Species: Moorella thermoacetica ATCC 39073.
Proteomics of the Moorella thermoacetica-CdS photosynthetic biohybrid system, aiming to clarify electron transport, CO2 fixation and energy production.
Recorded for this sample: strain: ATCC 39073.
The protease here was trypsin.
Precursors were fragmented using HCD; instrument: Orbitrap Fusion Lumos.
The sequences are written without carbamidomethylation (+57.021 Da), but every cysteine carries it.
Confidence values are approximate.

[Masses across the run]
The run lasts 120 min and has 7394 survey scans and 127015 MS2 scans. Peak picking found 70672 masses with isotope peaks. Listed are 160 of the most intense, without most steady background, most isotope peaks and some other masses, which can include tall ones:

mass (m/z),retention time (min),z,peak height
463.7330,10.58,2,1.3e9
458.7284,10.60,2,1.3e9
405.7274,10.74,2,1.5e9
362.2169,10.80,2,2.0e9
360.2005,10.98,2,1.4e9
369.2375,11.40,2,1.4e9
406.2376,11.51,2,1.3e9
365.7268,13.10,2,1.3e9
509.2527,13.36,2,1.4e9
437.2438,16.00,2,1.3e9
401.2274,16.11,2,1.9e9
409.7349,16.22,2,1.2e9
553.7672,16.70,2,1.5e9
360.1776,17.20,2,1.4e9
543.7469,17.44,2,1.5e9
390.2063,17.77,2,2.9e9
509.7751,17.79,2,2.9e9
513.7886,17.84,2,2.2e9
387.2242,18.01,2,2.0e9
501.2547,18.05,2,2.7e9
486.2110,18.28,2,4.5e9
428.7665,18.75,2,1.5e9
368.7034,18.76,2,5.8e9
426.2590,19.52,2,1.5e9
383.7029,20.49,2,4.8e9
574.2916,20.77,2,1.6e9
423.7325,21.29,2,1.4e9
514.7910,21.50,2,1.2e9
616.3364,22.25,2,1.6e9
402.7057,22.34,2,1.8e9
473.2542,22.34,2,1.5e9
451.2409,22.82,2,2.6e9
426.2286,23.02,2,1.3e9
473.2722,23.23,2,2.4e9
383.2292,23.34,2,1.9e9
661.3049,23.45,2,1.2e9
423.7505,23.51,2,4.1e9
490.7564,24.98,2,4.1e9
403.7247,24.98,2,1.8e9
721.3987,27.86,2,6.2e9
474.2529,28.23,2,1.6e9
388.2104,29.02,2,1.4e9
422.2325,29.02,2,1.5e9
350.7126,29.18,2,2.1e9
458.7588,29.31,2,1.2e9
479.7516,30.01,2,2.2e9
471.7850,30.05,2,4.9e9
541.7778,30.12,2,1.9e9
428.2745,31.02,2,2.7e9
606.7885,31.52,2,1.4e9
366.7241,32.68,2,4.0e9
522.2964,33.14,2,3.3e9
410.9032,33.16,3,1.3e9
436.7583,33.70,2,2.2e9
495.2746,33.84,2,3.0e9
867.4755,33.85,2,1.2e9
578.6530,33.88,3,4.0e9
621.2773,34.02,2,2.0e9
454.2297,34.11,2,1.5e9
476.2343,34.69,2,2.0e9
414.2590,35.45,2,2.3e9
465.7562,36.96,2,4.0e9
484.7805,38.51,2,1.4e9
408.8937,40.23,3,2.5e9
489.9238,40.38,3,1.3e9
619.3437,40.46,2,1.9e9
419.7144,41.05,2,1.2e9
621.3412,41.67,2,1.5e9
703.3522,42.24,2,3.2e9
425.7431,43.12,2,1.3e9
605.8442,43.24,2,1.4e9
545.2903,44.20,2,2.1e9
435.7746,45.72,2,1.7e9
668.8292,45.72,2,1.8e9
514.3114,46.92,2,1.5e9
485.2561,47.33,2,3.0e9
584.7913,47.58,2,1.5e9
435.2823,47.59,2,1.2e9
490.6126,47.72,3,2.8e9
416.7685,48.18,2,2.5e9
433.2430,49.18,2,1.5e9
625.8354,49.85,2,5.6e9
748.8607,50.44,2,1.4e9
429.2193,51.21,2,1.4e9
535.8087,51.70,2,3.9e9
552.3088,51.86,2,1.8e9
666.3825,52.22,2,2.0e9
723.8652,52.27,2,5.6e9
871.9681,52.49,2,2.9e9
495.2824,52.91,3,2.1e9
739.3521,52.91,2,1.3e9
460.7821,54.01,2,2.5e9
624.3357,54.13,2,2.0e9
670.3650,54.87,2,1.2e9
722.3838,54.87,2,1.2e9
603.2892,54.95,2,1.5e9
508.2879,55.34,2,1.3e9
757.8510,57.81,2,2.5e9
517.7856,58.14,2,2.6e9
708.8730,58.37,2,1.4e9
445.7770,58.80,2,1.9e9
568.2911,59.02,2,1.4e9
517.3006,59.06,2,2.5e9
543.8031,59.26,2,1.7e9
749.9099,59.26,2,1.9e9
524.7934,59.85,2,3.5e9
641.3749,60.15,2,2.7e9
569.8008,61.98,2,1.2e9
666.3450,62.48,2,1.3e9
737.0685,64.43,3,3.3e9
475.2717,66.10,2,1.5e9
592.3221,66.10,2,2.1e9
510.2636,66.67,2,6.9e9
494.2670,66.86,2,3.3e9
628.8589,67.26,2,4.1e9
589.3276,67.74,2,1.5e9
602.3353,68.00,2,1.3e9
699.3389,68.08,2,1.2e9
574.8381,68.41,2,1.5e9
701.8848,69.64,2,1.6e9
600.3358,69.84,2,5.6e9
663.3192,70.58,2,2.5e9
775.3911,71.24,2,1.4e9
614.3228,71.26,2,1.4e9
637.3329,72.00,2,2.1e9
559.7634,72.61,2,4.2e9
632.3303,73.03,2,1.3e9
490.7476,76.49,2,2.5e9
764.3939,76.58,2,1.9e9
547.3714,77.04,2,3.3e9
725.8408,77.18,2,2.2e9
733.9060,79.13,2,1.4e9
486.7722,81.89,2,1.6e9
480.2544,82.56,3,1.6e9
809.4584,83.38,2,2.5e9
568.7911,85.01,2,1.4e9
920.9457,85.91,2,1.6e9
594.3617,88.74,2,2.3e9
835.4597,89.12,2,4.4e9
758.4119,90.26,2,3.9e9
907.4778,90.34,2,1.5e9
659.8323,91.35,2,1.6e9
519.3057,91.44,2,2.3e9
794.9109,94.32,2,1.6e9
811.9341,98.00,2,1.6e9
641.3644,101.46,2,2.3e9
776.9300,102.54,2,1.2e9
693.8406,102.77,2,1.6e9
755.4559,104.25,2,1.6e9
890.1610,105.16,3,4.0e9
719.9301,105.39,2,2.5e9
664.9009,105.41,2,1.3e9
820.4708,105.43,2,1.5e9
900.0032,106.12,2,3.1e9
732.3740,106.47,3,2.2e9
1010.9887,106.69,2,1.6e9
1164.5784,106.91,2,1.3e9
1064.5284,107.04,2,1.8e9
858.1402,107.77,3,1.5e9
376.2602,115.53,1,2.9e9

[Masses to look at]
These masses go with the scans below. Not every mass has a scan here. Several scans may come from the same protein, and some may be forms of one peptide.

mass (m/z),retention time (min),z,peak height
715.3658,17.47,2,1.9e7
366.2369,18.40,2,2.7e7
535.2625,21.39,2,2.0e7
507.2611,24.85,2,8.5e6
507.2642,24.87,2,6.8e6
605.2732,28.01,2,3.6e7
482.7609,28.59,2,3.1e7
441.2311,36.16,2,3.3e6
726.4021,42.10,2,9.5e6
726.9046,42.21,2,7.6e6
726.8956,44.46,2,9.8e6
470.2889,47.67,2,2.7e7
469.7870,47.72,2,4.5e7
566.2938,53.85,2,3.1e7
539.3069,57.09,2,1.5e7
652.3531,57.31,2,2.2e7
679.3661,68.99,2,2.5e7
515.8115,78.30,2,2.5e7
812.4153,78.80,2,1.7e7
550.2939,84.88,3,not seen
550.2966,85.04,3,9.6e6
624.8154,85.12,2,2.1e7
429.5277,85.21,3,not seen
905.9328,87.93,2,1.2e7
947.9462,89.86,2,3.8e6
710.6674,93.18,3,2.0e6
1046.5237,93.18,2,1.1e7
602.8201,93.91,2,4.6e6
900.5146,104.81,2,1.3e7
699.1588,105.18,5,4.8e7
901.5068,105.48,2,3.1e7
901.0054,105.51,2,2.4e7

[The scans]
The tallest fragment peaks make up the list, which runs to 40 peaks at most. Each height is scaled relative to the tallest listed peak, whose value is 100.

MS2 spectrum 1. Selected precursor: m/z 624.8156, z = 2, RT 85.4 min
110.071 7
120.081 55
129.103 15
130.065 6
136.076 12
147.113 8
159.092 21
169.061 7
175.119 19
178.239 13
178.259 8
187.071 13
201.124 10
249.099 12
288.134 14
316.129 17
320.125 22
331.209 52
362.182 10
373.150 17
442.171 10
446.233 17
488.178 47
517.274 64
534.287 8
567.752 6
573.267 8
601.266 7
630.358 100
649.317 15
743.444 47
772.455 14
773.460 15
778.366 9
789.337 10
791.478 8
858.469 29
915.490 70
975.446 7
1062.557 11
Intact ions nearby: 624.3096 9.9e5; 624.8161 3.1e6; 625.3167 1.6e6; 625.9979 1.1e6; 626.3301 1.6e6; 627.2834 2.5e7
What each peak is: 175.12 y1, 331.21 y3, 446.23 y4, 517.27 y5, 630.36 y6, 743.44 y7, 858.47 y8, 915.49 y9, 1062.56 y10, 187.07 b2, 975.45 b10, 169.06 b2-H2O, 316.13 b3-H2O, 373.15 b4-H2O, 488.18 b5-H2O, 601.27 b6-H2O, 320.13 FGD internal, 120.08 F immonium
Best candidate: EGFGDILADGVR - 99%
From: Aldehyde ferredoxin oxidoreductase (Moth_0154, Q2RM47)

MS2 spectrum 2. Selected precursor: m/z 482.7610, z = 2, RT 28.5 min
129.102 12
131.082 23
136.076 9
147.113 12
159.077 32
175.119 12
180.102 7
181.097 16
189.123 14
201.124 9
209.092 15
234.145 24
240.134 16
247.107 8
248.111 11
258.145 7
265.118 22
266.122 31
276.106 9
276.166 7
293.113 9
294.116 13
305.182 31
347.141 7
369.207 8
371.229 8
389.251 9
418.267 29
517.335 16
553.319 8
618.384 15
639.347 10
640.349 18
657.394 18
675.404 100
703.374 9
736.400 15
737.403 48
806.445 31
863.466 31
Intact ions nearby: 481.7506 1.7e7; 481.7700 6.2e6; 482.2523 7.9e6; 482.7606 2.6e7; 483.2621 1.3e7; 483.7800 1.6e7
What each peak is: 147.11 y1, 234.15 y2, 305.18 y3, 418.27 y4, 517.34 y5, 618.38 y6, 675.40 y7, 806.45 y8, 863.47 y9, 159.08 b2, 347.14 b4, 129.10 y1-H2O, 657.39 y7-H2O, 131.08 a2, 201.12 TV internal, 240.13 GTV-H2O internal, 258.15 GTV internal, 371.23 GTVL internal
Best candidate: TGMGTVLASK - 99%
From: Aldehyde ferredoxin oxidoreductase (Moth_0154, Q2RM47)

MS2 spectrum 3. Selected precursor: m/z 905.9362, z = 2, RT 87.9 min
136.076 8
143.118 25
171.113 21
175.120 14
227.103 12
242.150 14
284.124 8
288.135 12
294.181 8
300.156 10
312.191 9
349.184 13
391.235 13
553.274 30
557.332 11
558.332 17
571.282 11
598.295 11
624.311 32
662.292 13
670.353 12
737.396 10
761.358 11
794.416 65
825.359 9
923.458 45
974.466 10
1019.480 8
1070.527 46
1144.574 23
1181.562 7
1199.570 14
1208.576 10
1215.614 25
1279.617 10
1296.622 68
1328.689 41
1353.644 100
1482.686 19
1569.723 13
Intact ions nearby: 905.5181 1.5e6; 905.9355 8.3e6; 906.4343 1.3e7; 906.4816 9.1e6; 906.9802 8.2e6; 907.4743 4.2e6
What each peak is: 175.12 y1, 349.18 y3, 553.27 y5, 624.31 y6, 737.40 y7, 794.42 y8, 923.46 y9, 1070.53 y10, 1199.57 y11, 1296.62 y12, 1353.64 y13, 1482.69 y14, 1569.72 y15, 171.11 b2, 242.15 b3, 1181.56 y11-H2O, 143.12 a2, 227.10 PE internal, 284.12 EGP internal, 300.16 EGL internal
Best candidate: GLASEGPEFEGLAGFSSR - 99%
From: Aldehyde ferredoxin oxidoreductase (Moth_0154, Q2RM47)

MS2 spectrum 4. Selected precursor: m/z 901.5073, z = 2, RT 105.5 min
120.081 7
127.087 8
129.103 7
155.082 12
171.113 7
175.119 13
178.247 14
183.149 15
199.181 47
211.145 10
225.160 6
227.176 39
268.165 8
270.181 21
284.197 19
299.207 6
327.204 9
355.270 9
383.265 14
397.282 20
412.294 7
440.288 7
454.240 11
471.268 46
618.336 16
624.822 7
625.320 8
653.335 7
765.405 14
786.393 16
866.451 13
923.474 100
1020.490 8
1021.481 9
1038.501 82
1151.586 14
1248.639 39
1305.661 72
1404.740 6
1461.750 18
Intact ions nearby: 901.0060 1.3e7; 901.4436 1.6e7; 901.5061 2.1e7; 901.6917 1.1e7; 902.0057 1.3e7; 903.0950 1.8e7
What each peak is: 175.12 y1, 471.27 y5, 618.34 y6, 765.41 y7, 866.45 y8, 923.47 y9, 1038.50 y10, 1151.59 y11, 1248.64 y12, 624.82 y12++, 1305.66 y13, 653.34 y13++, 1404.74 y14, 1461.75 y15, 227.18 b2, 397.28 b4, 454.24 y5-NH3, 1020.49 y10-H2O, 1021.48 y10-NH3, 199.18 a2, 127.09 GP-CO internal, 155.08 GP internal, 171.11 IG internal, 183.15 PL-CO internal, 211.15 PL internal, 268.17 GPL internal, 270.18 IGV internal, 284.20 IIG internal, 327.20 IGVG internal, 383.27 IIGV internal, 120.08 F immonium, 625.32 y12++ isotope
Best candidate: LIIGVGPLN(+0.98)GTFFPGAAR picked at isotope +1 - 90%
From: Aldehyde ferredoxin oxidoreductase (Moth_0154, Q2RM47)

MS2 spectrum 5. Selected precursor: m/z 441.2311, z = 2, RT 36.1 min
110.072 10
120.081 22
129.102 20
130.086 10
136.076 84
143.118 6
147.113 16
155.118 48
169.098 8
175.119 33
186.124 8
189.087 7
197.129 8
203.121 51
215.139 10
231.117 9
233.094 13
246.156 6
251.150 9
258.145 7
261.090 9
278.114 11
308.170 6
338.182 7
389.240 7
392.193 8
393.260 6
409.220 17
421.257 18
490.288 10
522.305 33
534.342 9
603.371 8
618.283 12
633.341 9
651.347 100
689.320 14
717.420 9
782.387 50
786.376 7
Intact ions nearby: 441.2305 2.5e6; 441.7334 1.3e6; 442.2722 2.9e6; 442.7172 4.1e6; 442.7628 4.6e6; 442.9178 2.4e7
What each peak is: 175.12 y1, 246.16 y2, 409.22 y3, 522.31 y4, 651.35 y5, 782.39 y6, 231.12 b2, 392.19 y3-NH3, 633.34 y5-H2O, 203.12 a2, 233.09 ME-CO internal, 261.09 ME internal, 136.08 Y immonium
Best candidate: VMELYAR - 99%
From: Aldehyde ferredoxin oxidoreductase (Moth_0154, Q2RM47)

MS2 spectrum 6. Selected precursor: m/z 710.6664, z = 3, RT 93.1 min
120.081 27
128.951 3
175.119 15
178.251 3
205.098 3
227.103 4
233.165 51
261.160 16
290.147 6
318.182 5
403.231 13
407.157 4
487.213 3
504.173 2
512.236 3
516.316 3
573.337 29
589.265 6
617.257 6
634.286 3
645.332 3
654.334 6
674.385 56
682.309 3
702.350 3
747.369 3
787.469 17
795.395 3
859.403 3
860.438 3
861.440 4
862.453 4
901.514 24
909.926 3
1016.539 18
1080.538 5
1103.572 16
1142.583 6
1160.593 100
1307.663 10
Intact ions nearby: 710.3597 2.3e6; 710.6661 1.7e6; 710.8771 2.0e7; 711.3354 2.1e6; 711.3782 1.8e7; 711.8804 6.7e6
What each peak is: none
Best candidate: not identified

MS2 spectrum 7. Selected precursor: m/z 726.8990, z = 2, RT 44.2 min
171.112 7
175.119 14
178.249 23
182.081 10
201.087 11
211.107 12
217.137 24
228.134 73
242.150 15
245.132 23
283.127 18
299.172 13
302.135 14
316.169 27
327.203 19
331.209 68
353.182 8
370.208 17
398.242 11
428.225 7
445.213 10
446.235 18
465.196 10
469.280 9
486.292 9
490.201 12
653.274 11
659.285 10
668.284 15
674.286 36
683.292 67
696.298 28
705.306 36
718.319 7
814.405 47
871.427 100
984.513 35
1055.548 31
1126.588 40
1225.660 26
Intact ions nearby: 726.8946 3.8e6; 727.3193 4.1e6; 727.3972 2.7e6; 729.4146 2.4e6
What each peak is: 175.12 y1, 331.21 y3, 446.24 y4, 814.41 y8, 871.43 y9, 984.51 y10, 1055.55 y11, 1126.59 y12, 1225.66 y13, 228.13 b2, 327.20 b3, 398.24 b4, 469.28 b5, 428.23 y4-H2O, 211.11 b2-NH3, 171.11 VA internal, 201.09 AE internal, 242.15 VAA internal, 299.17 QVA internal, 370.21 QVAA internal
Best candidate: VQVAAIGPAAEN(+0.98)GVR - 90%
From: Aldehyde ferredoxin oxidoreductase (Moth_0154, Q2RM47)

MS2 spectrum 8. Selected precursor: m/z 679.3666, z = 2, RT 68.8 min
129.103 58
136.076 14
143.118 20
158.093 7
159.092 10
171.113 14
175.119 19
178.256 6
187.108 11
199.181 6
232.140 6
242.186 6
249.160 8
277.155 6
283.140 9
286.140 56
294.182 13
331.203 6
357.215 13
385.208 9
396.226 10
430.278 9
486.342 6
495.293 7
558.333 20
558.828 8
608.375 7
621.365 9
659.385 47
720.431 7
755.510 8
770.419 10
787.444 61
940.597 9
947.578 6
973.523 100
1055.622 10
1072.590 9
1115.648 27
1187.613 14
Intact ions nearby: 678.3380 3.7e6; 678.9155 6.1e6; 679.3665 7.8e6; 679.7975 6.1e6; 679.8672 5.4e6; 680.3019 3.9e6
What each peak is: 175.12 y1, 430.28 y4, 558.33 y5, 659.39 y6, 787.44 y7, 973.52 y8, 1072.59 y9, 1187.61 y10, 171.11 b2, 286.14 b3, 385.21 b4, 158.09 y1-NH3, 770.42 y7-NH3, 143.12 a2, 357.22 a4, 159.09 W immonium
Best candidate: GLDVWQTQAAIR - 99%
From: Aldehyde ferredoxin oxidoreductase (Moth_0154, Q2RM47)

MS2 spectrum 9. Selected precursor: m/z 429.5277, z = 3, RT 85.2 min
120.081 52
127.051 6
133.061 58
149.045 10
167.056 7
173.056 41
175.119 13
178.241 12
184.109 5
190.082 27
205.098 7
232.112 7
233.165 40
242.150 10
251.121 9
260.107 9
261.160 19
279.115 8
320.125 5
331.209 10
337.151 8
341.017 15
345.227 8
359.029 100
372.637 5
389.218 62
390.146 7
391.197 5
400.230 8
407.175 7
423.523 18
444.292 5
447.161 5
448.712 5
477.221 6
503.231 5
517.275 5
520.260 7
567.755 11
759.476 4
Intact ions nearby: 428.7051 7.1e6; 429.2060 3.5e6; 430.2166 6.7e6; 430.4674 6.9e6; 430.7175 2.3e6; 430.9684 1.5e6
What each peak is: 175.12 y1, 331.21 y3, 517.28 y5, 448.71 y8++, 477.22 y9++, 423.52 p-H2O+++, 120.08 F immonium
Best candidate: EGFGDILADGVR and a calcium ion in place of two protons (+37.947 Da), position not fixed by the fragments - 40%
From: Aldehyde ferredoxin oxidoreductase (Moth_0154, Q2RM47), if the peptide is right

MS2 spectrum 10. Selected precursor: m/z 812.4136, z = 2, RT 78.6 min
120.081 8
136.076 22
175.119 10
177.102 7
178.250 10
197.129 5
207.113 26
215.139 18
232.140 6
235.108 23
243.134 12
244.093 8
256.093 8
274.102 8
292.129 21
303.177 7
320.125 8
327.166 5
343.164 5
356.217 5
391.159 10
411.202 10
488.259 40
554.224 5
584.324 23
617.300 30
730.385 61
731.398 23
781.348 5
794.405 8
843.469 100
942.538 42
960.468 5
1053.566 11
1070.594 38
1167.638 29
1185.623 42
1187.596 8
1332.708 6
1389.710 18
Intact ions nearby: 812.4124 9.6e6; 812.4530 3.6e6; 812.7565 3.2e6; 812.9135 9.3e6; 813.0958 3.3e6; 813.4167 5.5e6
What each peak is: 175.12 y1, 232.14 y2, 303.18 y3, 488.26 y5, 617.30 y6, 730.39 y7, 843.47 y8, 942.54 y9, 1070.59 y10, 1185.62 y11, 1389.71 y13, 235.11 b2, 292.13 b3, 554.22 b5, 781.35 b7, 1053.57 y10-NH3, 207.11 a2, 215.14 LE-CO internal, 243.13 LE internal, 244.09 DQ internal, 320.13 GFD internal, 343.16 DQV internal, 356.22 ILE internal, 391.16 FDQ internal, 120.08 F immonium, 136.08 Y immonium
Best candidate: YAGFDQVILEGQAGR - 99%
From: Aldehyde ferredoxin oxidoreductase (Moth_0154, Q2RM47)

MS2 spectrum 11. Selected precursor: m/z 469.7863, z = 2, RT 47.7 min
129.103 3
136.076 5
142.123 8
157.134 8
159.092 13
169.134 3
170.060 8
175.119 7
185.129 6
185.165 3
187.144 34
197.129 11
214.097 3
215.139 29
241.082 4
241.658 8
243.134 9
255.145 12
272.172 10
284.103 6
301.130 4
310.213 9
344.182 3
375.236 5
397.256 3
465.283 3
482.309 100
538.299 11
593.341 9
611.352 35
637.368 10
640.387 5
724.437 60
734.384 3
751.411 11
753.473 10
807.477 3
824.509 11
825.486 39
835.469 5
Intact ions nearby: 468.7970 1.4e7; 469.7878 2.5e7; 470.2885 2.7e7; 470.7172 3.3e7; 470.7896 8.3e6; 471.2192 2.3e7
What each peak is: 175.12 y1, 272.17 y2, 482.31 y4, 241.66 y4++, 611.35 y5, 724.44 y6, 825.49 y7, 215.14 b2, 255.15 y2-NH3, 465.28 y4-NH3, 593.34 y5-H2O, 807.48 y7-H2O, 197.13 b2-H2O, 310.21 b3-H2O, 187.14 a2, 243.13 IE internal, 344.18 TIE internal
Best candidate: ITIEPLPR - 99%
From: Aldehyde ferredoxin oxidoreductase (Moth_0154, Q2RM47)
Likely co-fragmented peptide: WNVYVTR/2 at m/z 469.25, with 301.13 b2, 375.24 y3, 538.30 y4, 637.37 y5, 751.41 y6

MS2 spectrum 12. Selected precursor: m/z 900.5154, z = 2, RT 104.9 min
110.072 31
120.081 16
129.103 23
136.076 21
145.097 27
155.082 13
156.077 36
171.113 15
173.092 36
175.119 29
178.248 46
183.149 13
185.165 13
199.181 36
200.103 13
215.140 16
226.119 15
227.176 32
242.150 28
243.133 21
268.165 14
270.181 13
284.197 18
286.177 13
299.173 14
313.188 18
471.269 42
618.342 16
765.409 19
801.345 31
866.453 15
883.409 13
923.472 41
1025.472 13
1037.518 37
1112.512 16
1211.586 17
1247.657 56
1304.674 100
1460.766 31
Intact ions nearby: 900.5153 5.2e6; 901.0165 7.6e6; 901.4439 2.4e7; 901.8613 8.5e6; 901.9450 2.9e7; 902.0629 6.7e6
What each peak is: 175.12 y1, 471.27 y5, 618.34 y6, 765.41 y7, 866.45 y8, 923.47 y9, 1037.52 y10, 1247.66 y12, 1304.67 y13, 1460.77 y15, 227.18 b2, 199.18 a2, 155.08 GP internal, 171.11 IG internal, 200.10 GAA internal, 226.12 PGA internal, 268.17 GPL internal, 270.18 IGV internal, 284.20 IIG internal, 120.08 F immonium
Best candidate: LIIGVGPLNGTFFPGAAR - 99%
From: Aldehyde ferredoxin oxidoreductase (Moth_0154, Q2RM47)

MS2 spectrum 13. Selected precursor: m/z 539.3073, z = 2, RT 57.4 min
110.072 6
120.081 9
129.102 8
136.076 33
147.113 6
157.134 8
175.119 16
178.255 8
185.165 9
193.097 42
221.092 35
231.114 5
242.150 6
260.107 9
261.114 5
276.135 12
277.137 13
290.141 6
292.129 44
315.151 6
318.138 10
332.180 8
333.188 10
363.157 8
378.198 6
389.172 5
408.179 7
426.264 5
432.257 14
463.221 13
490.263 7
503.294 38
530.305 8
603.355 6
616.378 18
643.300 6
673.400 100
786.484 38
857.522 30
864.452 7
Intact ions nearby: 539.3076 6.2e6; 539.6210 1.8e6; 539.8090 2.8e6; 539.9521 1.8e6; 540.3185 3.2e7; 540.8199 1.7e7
What each peak is: 175.12 y1, 333.19 y3, 432.26 y4, 503.29 y5, 616.38 y6, 673.40 y7, 786.48 y8, 857.52 y9, 221.09 b2, 292.13 b3, 193.10 a2, 530.31 p-H2O++, 242.15 ALG internal, 136.08 Y immonium
Best candidate: GYALGLAVASR - 99%
From: Aldehyde ferredoxin oxidoreductase (Moth_0154, Q2RM47)

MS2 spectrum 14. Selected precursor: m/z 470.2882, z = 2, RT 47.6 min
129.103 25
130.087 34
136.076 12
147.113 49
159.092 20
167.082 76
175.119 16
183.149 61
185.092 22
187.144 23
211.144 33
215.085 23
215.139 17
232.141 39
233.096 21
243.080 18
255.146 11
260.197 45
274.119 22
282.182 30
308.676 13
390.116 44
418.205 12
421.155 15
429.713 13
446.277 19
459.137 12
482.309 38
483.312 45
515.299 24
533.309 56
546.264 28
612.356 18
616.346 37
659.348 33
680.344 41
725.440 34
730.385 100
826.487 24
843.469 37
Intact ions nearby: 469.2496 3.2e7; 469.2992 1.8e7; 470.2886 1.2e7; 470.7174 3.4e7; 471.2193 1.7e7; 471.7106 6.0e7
What each peak is: 175.12 y1, 482.31 y4, 215.14 b2, 255.15 y2-NH3, 187.14 a2
Best candidate: ITIEPLPR picked at isotope +1 - 60%
From: Aldehyde ferredoxin oxidoreductase (Moth_0154, Q2RM47), if the peptide is right

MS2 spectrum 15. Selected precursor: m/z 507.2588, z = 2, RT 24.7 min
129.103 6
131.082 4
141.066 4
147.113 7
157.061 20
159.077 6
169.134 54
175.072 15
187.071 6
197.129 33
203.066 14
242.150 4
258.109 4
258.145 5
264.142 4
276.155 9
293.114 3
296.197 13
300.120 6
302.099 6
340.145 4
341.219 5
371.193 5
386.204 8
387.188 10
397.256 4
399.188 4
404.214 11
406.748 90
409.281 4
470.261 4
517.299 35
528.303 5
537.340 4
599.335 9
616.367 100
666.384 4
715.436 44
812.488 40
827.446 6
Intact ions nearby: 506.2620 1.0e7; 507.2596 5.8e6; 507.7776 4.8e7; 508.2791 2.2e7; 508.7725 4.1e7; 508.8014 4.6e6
What each peak is: 147.11 y1, 397.26 y3, 528.30 y4, 599.34 y5, 827.45 y7, 187.07 b2, 302.10 b3, 129.10 y1-H2O, 159.08 a2
Best candidate: GEDLAMHIK - 90%
From: Aldehyde ferredoxin oxidoreductase (Moth_0154, Q2RM47)
Likely co-fragmented peptide: SDPVVLQEK/2 at m/z 507.78, with 203.07 b2, 276.16 y2, 300.12 b3, 399.19 b4, 404.21 y3, 517.30 y4, 616.37 y5, 715.44 y6, 812.49 y7

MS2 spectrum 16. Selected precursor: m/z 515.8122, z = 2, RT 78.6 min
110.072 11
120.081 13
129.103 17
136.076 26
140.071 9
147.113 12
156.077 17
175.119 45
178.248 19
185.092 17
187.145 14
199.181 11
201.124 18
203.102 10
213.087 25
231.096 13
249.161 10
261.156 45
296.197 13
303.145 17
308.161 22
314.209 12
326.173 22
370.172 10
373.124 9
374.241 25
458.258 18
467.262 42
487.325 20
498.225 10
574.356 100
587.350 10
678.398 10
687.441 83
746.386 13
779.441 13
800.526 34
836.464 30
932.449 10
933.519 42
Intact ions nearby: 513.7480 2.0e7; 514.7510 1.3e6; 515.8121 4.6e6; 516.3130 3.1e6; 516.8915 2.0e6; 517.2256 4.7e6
What each peak is: 147.11 y1, 261.16 y2, 374.24 y3, 487.33 y4, 574.36 y5, 687.44 y6, 800.53 y7, 231.10 b2, 129.10 y1-H2O, 213.09 b2-H2O, 326.17 b3-H2O, 203.10 a2, 201.12 LS internal, 296.20 ILS-H2O internal, 314.21 ILS internal
Best candidate: ETILSLINK - 99%
From: Aldehyde ferredoxin oxidoreductase (Moth_0154, Q2RM47)

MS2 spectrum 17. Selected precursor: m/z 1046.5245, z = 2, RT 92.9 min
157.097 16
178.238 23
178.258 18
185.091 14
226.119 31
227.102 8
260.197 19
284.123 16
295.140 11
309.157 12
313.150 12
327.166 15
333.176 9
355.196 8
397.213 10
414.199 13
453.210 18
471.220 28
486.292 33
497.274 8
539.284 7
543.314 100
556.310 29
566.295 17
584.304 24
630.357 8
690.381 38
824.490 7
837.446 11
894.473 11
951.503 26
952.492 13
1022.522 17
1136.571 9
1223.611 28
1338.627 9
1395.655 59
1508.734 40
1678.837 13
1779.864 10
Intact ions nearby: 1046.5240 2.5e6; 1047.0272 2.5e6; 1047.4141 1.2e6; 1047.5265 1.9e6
What each peak is: 260.20 y2, 486.29 y4, 543.31 y5, 690.38 y6, 837.45 y7, 894.47 y8, 951.50 y9, 1022.52 y10, 1136.57 y11, 1223.61 y12, 1338.63 y13, 1395.66 y14, 1508.73 y15, 1678.84 y17, 185.09 b2, 313.15 b3, 414.20 b4, 471.22 b5, 584.30 b6, 295.14 b3-H2O, 453.21 b5-H2O, 566.30 b6-H2O, 157.10 a2, 556.31 a6, 226.12 PQ internal, 227.10 PE internal, 284.12 GPE internal, 309.16 PQT-H2O internal, 327.17 PQT internal, 497.27 PQTGI internal
Best candidate: SPQTGILGDSNAGGFFGPELK - 99%
From: Aldehyde ferredoxin oxidoreductase (Moth_0154, Q2RM47)

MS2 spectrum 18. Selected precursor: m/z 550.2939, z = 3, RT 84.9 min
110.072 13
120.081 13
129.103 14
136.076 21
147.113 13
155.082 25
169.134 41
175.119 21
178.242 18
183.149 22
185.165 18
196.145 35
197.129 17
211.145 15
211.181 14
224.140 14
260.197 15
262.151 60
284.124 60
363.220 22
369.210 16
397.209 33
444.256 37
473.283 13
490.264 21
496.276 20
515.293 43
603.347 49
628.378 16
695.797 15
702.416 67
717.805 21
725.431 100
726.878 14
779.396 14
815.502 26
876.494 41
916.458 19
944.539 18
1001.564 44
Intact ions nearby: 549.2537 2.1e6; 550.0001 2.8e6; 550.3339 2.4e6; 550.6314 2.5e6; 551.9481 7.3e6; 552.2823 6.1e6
What each peak is: 147.11 y1, 260.20 y2, 779.40 y7, 916.46 y8, 726.88 y12++, 197.13 b2, 129.10 y1-H2O, 169.13 a2, 110.07 H immonium, 120.08 F immonium, 136.08 Y immonium
Best candidate: PVYIFIHDGFAEIK - 80%
From: Aldehyde ferredoxin oxidoreductase (Moth_0154, Q2RM47), if the peptide is right

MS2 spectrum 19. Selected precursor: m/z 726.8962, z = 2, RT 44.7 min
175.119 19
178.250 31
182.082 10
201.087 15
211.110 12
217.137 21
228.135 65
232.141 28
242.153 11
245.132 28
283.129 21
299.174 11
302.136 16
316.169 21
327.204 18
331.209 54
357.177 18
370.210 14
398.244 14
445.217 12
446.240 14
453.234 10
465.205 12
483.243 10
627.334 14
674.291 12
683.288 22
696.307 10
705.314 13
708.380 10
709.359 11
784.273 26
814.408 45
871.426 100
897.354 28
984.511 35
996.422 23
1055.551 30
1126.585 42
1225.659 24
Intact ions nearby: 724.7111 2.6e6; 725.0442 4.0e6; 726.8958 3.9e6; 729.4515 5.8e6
Same precursor as scan 7. The peaks in common include that scan's y3, y4, y8, y9, y10, y11, y12 and y13.
What each peak is: 175.12 y1, 331.21 y3, 446.24 y4, 814.41 y8, 871.43 y9, 984.51 y10, 1055.55 y11, 1126.59 y12, 1225.66 y13, 228.14 b2, 327.20 b3, 398.24 b4, 211.11 b2-NH3, 201.09 AE internal, 242.15 VAA internal, 299.17 QVA internal, 370.21 QVAA internal
Best candidate: VQVAAIGPAAEN(+0.98)GVR - 99%
From: Aldehyde ferredoxin oxidoreductase (Moth_0154, Q2RM47)

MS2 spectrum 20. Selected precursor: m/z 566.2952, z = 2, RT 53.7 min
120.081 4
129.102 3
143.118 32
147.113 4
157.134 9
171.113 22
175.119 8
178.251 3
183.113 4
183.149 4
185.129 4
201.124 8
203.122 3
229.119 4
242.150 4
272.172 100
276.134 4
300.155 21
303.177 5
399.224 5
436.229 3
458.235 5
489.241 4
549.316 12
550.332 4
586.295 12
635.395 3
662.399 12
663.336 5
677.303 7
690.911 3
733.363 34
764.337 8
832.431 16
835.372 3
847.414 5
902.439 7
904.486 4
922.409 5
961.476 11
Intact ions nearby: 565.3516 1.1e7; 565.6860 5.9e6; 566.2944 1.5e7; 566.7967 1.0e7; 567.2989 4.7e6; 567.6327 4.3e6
What each peak is: 175.12 y1, 272.17 y2, 458.24 y4, 586.30 y5, 733.36 y6, 832.43 y7, 961.48 y8, 171.11 b2, 300.16 b3, 399.22 b4, 143.12 a2, 201.12 EV-CO internal, 229.12 EV internal, 276.13 FQ internal, 120.08 F immonium
Best candidate: GLEVFQADPR - 99%
From: Aldehyde ferredoxin oxidoreductase (Moth_0154, Q2RM47)
Likely co-fragmented peptide: IHGGAIIISASGMADAGR/3 at m/z 566.29, with 303.18 y3, 436.23 b5, 489.24 y5, 549.32 b6, 662.40 b7, 677.30 y7, 764.34 y8, 835.37 y9, 922.41 y10

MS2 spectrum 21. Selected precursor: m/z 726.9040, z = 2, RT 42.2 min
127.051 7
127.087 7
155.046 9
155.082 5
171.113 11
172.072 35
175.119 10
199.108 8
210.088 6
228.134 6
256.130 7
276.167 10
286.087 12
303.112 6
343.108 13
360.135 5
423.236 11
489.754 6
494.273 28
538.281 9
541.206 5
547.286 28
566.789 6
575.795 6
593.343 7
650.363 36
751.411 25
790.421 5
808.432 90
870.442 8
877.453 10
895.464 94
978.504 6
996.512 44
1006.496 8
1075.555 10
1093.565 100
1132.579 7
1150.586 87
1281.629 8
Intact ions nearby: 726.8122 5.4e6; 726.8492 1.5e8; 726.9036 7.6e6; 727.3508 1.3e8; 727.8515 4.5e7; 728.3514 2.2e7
What each peak is: none
Best candidate: no reliable match

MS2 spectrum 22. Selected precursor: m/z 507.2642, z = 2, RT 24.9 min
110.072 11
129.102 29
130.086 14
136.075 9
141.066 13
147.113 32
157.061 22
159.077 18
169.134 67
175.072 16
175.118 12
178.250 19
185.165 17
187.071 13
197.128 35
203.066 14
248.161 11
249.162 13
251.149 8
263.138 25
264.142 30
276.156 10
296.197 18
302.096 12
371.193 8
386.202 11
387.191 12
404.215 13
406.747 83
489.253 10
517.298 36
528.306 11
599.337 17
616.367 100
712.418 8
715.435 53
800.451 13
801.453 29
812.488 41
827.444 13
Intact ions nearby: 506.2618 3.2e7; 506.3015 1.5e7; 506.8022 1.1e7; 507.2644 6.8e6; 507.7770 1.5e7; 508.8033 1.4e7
The same precursor as scan 15 and at about the same time. The peaks in common include scan 15's b2, b3, y1, y5 and y7.
What each peak is: 147.11 y1, 599.34 y5, 712.42 y6, 827.44 y7, 187.07 b2, 302.10 b3, 129.10 y1-H2O, 130.09 y1-NH3, 159.08 a2, 110.07 H immonium
Best candidate: GEDLAMHIK - 80%
From: Aldehyde ferredoxin oxidoreductase (Moth_0154, Q2RM47), if the peptide is right

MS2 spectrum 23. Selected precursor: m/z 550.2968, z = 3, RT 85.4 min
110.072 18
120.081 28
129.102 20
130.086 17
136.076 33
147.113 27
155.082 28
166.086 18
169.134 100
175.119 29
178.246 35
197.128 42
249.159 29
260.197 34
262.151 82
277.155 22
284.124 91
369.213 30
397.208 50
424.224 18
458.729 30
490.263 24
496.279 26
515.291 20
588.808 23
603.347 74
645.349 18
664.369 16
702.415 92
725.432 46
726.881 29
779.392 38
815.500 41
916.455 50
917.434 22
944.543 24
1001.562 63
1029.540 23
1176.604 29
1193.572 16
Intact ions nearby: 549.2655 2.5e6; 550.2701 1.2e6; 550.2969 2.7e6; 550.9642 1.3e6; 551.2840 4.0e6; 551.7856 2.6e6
What each peak is: 147.11 y1, 260.20 y2, 664.37 y6, 779.39 y7, 916.46 y8, 458.73 y8++, 1029.54 y9, 1176.60 y10, 588.81 y10++, 645.35 y11++, 726.88 y12++, 197.13 b2, 129.10 y1-H2O, 130.09 y1-NH3, 169.13 a2, 424.22 YIF internal, 110.07 H immonium, 120.08 F immonium, 136.08 Y immonium
Best candidate: PVYIFIHDGFAEIK - 99%
From: Aldehyde ferredoxin oxidoreductase (Moth_0154, Q2RM47)

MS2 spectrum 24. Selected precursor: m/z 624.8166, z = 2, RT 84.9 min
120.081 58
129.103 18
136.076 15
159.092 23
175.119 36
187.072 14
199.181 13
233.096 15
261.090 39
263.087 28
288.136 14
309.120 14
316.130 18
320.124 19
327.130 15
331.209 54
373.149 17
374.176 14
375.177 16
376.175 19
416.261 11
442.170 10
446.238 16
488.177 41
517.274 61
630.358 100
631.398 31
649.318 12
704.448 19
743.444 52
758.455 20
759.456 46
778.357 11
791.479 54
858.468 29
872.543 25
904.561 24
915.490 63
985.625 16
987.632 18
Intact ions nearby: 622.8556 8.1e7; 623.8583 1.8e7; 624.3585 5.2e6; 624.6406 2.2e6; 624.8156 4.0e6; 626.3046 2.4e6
Same precursor as scan 1. The peaks in common include that scan's y1, y3, y4, y5, y6, y7, y8 and y9.
What each peak is: 175.12 y1, 331.21 y3, 446.24 y4, 517.27 y5, 630.36 y6, 743.44 y7, 858.47 y8, 915.49 y9, 187.07 b2, 316.13 b3-H2O, 373.15 b4-H2O, 488.18 b5-H2O, 320.12 FGD internal, 120.08 F immonium
Best candidate: EGFGDILADGVR - 99%
From: Aldehyde ferredoxin oxidoreductase (Moth_0154, Q2RM47)

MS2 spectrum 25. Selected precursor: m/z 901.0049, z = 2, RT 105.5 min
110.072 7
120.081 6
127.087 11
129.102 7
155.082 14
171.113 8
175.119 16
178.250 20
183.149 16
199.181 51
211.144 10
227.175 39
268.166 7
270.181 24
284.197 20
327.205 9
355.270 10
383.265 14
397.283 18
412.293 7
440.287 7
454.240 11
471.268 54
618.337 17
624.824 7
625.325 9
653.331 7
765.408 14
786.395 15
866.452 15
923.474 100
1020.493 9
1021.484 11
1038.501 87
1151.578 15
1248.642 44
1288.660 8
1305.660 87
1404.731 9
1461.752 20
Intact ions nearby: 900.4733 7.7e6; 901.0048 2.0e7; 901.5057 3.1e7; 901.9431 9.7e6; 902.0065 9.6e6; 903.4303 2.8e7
Relative to scan 12, this peptide measures about 0.98 Da heavier. Shared peaks include scan 12's b2, y1, y5, y6, y7, y8 and y9. Shifted by that mass: scan 12's y10 to 1038.50, y12 to 1248.64, y13 to 1305.66, y15 to 1461.75.
What each peak is: 175.12 y1, 471.27 y5, 618.34 y6, 765.41 y7, 866.45 y8, 923.47 y9, 1038.50 y10, 1151.58 y11, 1248.64 y12, 624.82 y12++, 1305.66 y13, 653.33 y13++, 1404.73 y14, 1461.75 y15, 227.18 b2, 397.28 b4, 454.24 y5-NH3, 1020.49 y10-H2O, 1021.48 y10-NH3, 199.18 a2, 127.09 GP-CO internal, 155.08 GP internal, 171.11 IG internal, 183.15 PL-CO internal, 211.14 PL internal, 268.17 GPL internal, 270.18 IGV internal, 284.20 IIG internal, 327.21 IGVG internal, 383.27 IIGV internal, 120.08 F immonium, 625.33 y12++ isotope
Best candidate: LIIGVGPLN(+0.98)GTFFPGAAR - 99%
From: Aldehyde ferredoxin oxidoreductase (Moth_0154, Q2RM47)

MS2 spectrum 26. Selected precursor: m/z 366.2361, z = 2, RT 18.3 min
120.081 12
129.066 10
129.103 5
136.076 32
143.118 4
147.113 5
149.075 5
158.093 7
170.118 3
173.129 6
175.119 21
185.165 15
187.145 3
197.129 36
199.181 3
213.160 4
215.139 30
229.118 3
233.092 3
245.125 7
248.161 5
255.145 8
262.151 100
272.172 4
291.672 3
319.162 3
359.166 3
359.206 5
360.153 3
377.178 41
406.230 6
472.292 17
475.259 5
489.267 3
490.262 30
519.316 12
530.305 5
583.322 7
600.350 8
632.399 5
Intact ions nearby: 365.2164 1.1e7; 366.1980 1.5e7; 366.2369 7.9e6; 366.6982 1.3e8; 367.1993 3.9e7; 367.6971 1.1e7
What each peak is: 147.11 y1, 248.16 y2, 406.23 y4, 519.32 y5, 632.40 y6, 213.16 b2, 129.10 y1-H2O, 185.17 a2
Best candidate: VLLGTTK - 90%
From: Aldehyde ferredoxin oxidoreductase (Moth_0154, Q2RM47)

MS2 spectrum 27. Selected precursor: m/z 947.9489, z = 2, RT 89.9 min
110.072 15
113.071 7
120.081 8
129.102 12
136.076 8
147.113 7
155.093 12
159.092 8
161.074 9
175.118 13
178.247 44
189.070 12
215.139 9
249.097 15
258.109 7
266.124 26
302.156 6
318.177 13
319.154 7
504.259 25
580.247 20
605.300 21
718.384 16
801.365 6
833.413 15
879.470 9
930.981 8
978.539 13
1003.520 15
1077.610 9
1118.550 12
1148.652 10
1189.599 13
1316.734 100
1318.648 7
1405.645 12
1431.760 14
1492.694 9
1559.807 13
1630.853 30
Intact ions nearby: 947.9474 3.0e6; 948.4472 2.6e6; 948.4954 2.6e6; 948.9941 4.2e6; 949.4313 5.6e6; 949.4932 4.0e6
What each peak is: 147.11 y1, 318.18 y3, 504.26 y4, 605.30 y5, 718.38 y6, 833.41 y7, 1003.52 y9, 1118.55 y10, 1189.60 y11, 1318.65 y12, 1405.65 y13, 1492.69 y14, 189.07 b2, 302.16 b3, 129.10 y1-H2O, 161.07 a2, 159.09 W immonium
Best candidate: GMLTSSEADGLDLTWGNK - 99%
From: Aldehyde ferredoxin oxidoreductase (Moth_0154, Q2RM47)

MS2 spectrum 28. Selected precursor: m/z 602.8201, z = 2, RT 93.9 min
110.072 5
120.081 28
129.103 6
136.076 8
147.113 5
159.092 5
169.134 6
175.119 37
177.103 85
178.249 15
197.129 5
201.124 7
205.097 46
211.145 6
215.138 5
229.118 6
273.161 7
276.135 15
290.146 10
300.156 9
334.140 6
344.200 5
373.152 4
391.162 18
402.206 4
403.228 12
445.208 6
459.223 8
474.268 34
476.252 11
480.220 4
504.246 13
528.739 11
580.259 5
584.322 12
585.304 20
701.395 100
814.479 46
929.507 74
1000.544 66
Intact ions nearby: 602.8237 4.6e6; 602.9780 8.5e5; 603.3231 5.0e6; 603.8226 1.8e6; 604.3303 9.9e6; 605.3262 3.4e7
What each peak is: 175.12 y1, 290.15 y2, 403.23 y3, 474.27 y4, 701.40 y6, 814.48 y7, 929.51 y8, 1000.54 y9, 205.10 b2, 276.14 b3, 391.16 b4, 504.25 b5, 373.15 b4-H2O, 585.30 b6-H2O, 177.10 a2, 476.25 a5, 201.12 DL-CO internal, 229.12 DL internal, 300.16 ADL internal, 334.14 FAD internal, 120.08 F immonium
Best candidate: GFADLVQAIDR - 99%
From: Aldehyde ferredoxin oxidoreductase (Moth_0154, Q2RM47)

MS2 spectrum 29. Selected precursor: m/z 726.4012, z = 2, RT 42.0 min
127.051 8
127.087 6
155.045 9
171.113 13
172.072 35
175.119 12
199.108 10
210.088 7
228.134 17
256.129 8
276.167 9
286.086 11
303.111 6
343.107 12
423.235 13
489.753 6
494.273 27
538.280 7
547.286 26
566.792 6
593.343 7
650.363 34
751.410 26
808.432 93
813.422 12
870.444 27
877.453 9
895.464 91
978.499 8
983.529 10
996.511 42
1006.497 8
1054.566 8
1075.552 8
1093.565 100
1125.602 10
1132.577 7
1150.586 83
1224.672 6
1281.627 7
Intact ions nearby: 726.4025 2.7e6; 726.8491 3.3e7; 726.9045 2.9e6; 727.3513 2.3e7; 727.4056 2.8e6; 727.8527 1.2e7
Compared with scan 19, this peptide measures about 0.99 Da lighter. Recurring here: scan 19's b2 and y1. Shifted by that mass: that scan's y8 to 813.42, y9 to 870.44, y10 to 983.53, y11 to 1054.57, y12 to 1125.60.
What each peak is: 175.12 y1, 813.42 y8, 870.44 y9, 983.53 y10, 1054.57 y11, 1125.60 y12, 1224.67 y13, 228.13 b2
Best candidate: VQVAAIGPAAENGVR - 90%
From: Aldehyde ferredoxin oxidoreductase (Moth_0154, Q2RM47)

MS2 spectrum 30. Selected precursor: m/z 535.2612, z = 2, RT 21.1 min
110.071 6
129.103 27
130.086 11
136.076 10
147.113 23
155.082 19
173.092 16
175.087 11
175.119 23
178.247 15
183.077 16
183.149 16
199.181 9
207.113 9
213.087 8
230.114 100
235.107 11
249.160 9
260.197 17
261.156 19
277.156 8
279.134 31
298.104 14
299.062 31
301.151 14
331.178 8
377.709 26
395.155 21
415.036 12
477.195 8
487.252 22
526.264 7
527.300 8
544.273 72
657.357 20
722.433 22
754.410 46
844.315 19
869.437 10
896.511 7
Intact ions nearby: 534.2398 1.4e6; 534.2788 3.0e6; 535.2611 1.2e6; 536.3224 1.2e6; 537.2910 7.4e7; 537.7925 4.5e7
What each peak is: 147.11 y1, 261.16 y2, 487.25 y4, 544.27 y5, 657.36 y6, 754.41 y7, 377.71 y7++, 869.44 y8, 129.10 y1-H2O, 130.09 y1-NH3, 183.08 b2-H2O, 298.10 b3-H2O, 395.16 b4-H2O, 173.09 a2, 155.08 GP internal, 213.09 DP internal
Best candidate: EADPLGPENK - 99%
From: Aldehyde ferredoxin oxidoreductase (Moth_0154, Q2RM47)

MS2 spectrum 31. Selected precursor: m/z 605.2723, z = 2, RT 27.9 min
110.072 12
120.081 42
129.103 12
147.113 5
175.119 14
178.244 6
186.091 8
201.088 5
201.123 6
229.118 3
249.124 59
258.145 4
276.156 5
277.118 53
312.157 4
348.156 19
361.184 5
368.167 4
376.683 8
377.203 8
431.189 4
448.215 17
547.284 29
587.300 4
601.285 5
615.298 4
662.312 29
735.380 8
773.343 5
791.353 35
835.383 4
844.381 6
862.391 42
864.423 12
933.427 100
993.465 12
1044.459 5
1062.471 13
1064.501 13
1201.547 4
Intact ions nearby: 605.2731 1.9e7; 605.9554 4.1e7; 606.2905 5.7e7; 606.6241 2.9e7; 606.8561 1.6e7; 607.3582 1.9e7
What each peak is: 175.12 y1, 361.18 y3, 448.22 y4, 547.28 y5, 662.31 y6, 791.35 y7, 862.39 y8, 933.43 y9, 1062.47 y10, 277.12 b2, 348.16 b3, 431.19 y4-NH3, 773.34 y7-H2O, 844.38 y8-H2O, 1044.46 y10-H2O, 249.12 a2, 201.09 EA internal, 120.08 F immonium
Best candidate: FEAAEDVSGER - 99%
From: Aldehyde ferredoxin oxidoreductase (Moth_0154, Q2RM47)
Likely co-fragmented peptide: KEEVEHAEEEGVQFR/3 at m/z 605.96, with 258.15 b2, 615.30 b5, 735.38 y6, 864.42 y7, 993.47 y8, 1064.50 y9

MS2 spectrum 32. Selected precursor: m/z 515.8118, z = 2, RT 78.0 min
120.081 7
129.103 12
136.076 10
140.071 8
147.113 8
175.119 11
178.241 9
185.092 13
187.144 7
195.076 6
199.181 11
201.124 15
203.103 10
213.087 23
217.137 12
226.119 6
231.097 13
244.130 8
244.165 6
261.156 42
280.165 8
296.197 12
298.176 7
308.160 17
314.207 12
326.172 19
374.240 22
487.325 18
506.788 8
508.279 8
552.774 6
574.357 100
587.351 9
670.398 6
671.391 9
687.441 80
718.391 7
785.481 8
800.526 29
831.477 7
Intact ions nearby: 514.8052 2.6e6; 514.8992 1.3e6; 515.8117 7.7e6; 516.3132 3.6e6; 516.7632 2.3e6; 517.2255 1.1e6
Same precursor as scan 16. Recurring here: that scan's b2, y1, y2, y3, y4, y5, y6 and y7.
What each peak is: 147.11 y1, 261.16 y2, 374.24 y3, 487.33 y4, 244.17 y4++, 574.36 y5, 687.44 y6, 800.53 y7, 231.10 b2, 129.10 y1-H2O, 244.13 y2-NH3, 213.09 b2-H2O, 326.17 b3-H2O, 203.10 a2, 201.12 LS internal, 296.20 ILS-H2O internal, 314.21 ILS internal
Best candidate: ETILSLINK - 99%
From: Aldehyde ferredoxin oxidoreductase (Moth_0154, Q2RM47)

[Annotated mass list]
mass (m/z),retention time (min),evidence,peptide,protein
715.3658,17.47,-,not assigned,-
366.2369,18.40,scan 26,VLLGTTK,Aldehyde ferredoxin oxidoreductase (Q2RM47)
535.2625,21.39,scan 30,EADPLGPENK,Aldehyde ferredoxin oxidoreductase (Q2RM47)
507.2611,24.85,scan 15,GEDLAMHIK,Aldehyde ferredoxin oxidoreductase (Q2RM47)
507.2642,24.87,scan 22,GEDLAMHIK (uncertain),"Aldehyde ferredoxin oxidoreductase (Q2RM47), if the peptide is right"
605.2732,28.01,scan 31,FEAAEDVSGER,Aldehyde ferredoxin oxidoreductase (Q2RM47)
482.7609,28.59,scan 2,TGMGTVLASK,Aldehyde ferredoxin oxidoreductase (Q2RM47)
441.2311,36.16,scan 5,VMELYAR,Aldehyde ferredoxin oxidoreductase (Q2RM47)
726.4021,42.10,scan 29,VQVAAIGPAAENGVR,Aldehyde ferredoxin oxidoreductase (Q2RM47)
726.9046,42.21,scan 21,not assigned,-
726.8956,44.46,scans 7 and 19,VQVAAIGPAAEN(+0.98)GVR,Aldehyde ferredoxin oxidoreductase (Q2RM47)
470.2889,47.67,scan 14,ITIEPLPR picked at isotope +1 (uncertain),"Aldehyde ferredoxin oxidoreductase (Q2RM47), if the peptide is right"
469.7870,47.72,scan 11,ITIEPLPR,Aldehyde ferredoxin oxidoreductase (Q2RM47)
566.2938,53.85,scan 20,GLEVFQADPR,Aldehyde ferredoxin oxidoreductase (Q2RM47)
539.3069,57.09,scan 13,GYALGLAVASR,Aldehyde ferredoxin oxidoreductase (Q2RM47)
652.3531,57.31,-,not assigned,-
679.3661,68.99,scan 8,GLDVWQTQAAIR,Aldehyde ferredoxin oxidoreductase (Q2RM47)
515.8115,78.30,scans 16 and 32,ETILSLINK,Aldehyde ferredoxin oxidoreductase (Q2RM47)
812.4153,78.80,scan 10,YAGFDQVILEGQAGR,Aldehyde ferredoxin oxidoreductase (Q2RM47)
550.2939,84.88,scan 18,PVYIFIHDGFAEIK (uncertain),"Aldehyde ferredoxin oxidoreductase (Q2RM47), if the peptide is right"
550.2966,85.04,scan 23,PVYIFIHDGFAEIK,Aldehyde ferredoxin oxidoreductase (Q2RM47)
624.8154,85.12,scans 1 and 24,EGFGDILADGVR,Aldehyde ferredoxin oxidoreductase (Q2RM47)
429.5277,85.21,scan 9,"EGFGDILADGVR, carrying a calcium ion in place of two protons (+37.947 Da) at an undetermined site (only a guess)","Aldehyde ferredoxin oxidoreductase (Q2RM47), if the peptide is right"
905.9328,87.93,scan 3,GLASEGPEFEGLAGFSSR,Aldehyde ferredoxin oxidoreductase (Q2RM47)
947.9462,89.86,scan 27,GMLTSSEADGLDLTWGNK,Aldehyde ferredoxin oxidoreductase (Q2RM47)
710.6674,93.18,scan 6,not assigned,-
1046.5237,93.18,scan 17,SPQTGILGDSNAGGFFGPELK,Aldehyde ferredoxin oxidoreductase (Q2RM47)
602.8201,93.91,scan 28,GFADLVQAIDR,Aldehyde ferredoxin oxidoreductase (Q2RM47)
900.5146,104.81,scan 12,LIIGVGPLNGTFFPGAAR,Aldehyde ferredoxin oxidoreductase (Q2RM47)
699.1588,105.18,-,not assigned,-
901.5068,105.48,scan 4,LIIGVGPLN(+0.98)GTFFPGAAR picked at isotope +1,Aldehyde ferredoxin oxidoreductase (Q2RM47)
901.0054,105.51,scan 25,LIIGVGPLN(+0.98)GTFFPGAAR,Aldehyde ferredoxin oxidoreductase (Q2RM47)

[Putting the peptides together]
- Scans 1, 2, 3, 4, 5, 7, 8, 10, 11, 12, 13, 15, 16, 17, 19, 20, 23, 24, 25, 26, 27, 28, 29, 30, 31 and 32: 20 peptides of Aldehyde ferredoxin oxidoreductase (Moth_0154, Q2RM47). These scans cover residues 18-25, 49-76, 83-132, 139-150, 158-172, 187-196, 216-226, 238-244, 265-275, 307-324, 357-390, 395-406, 415-433 and 437-447 of its 631 residues. Scans 9, 14, 18 and 22 may belong here too.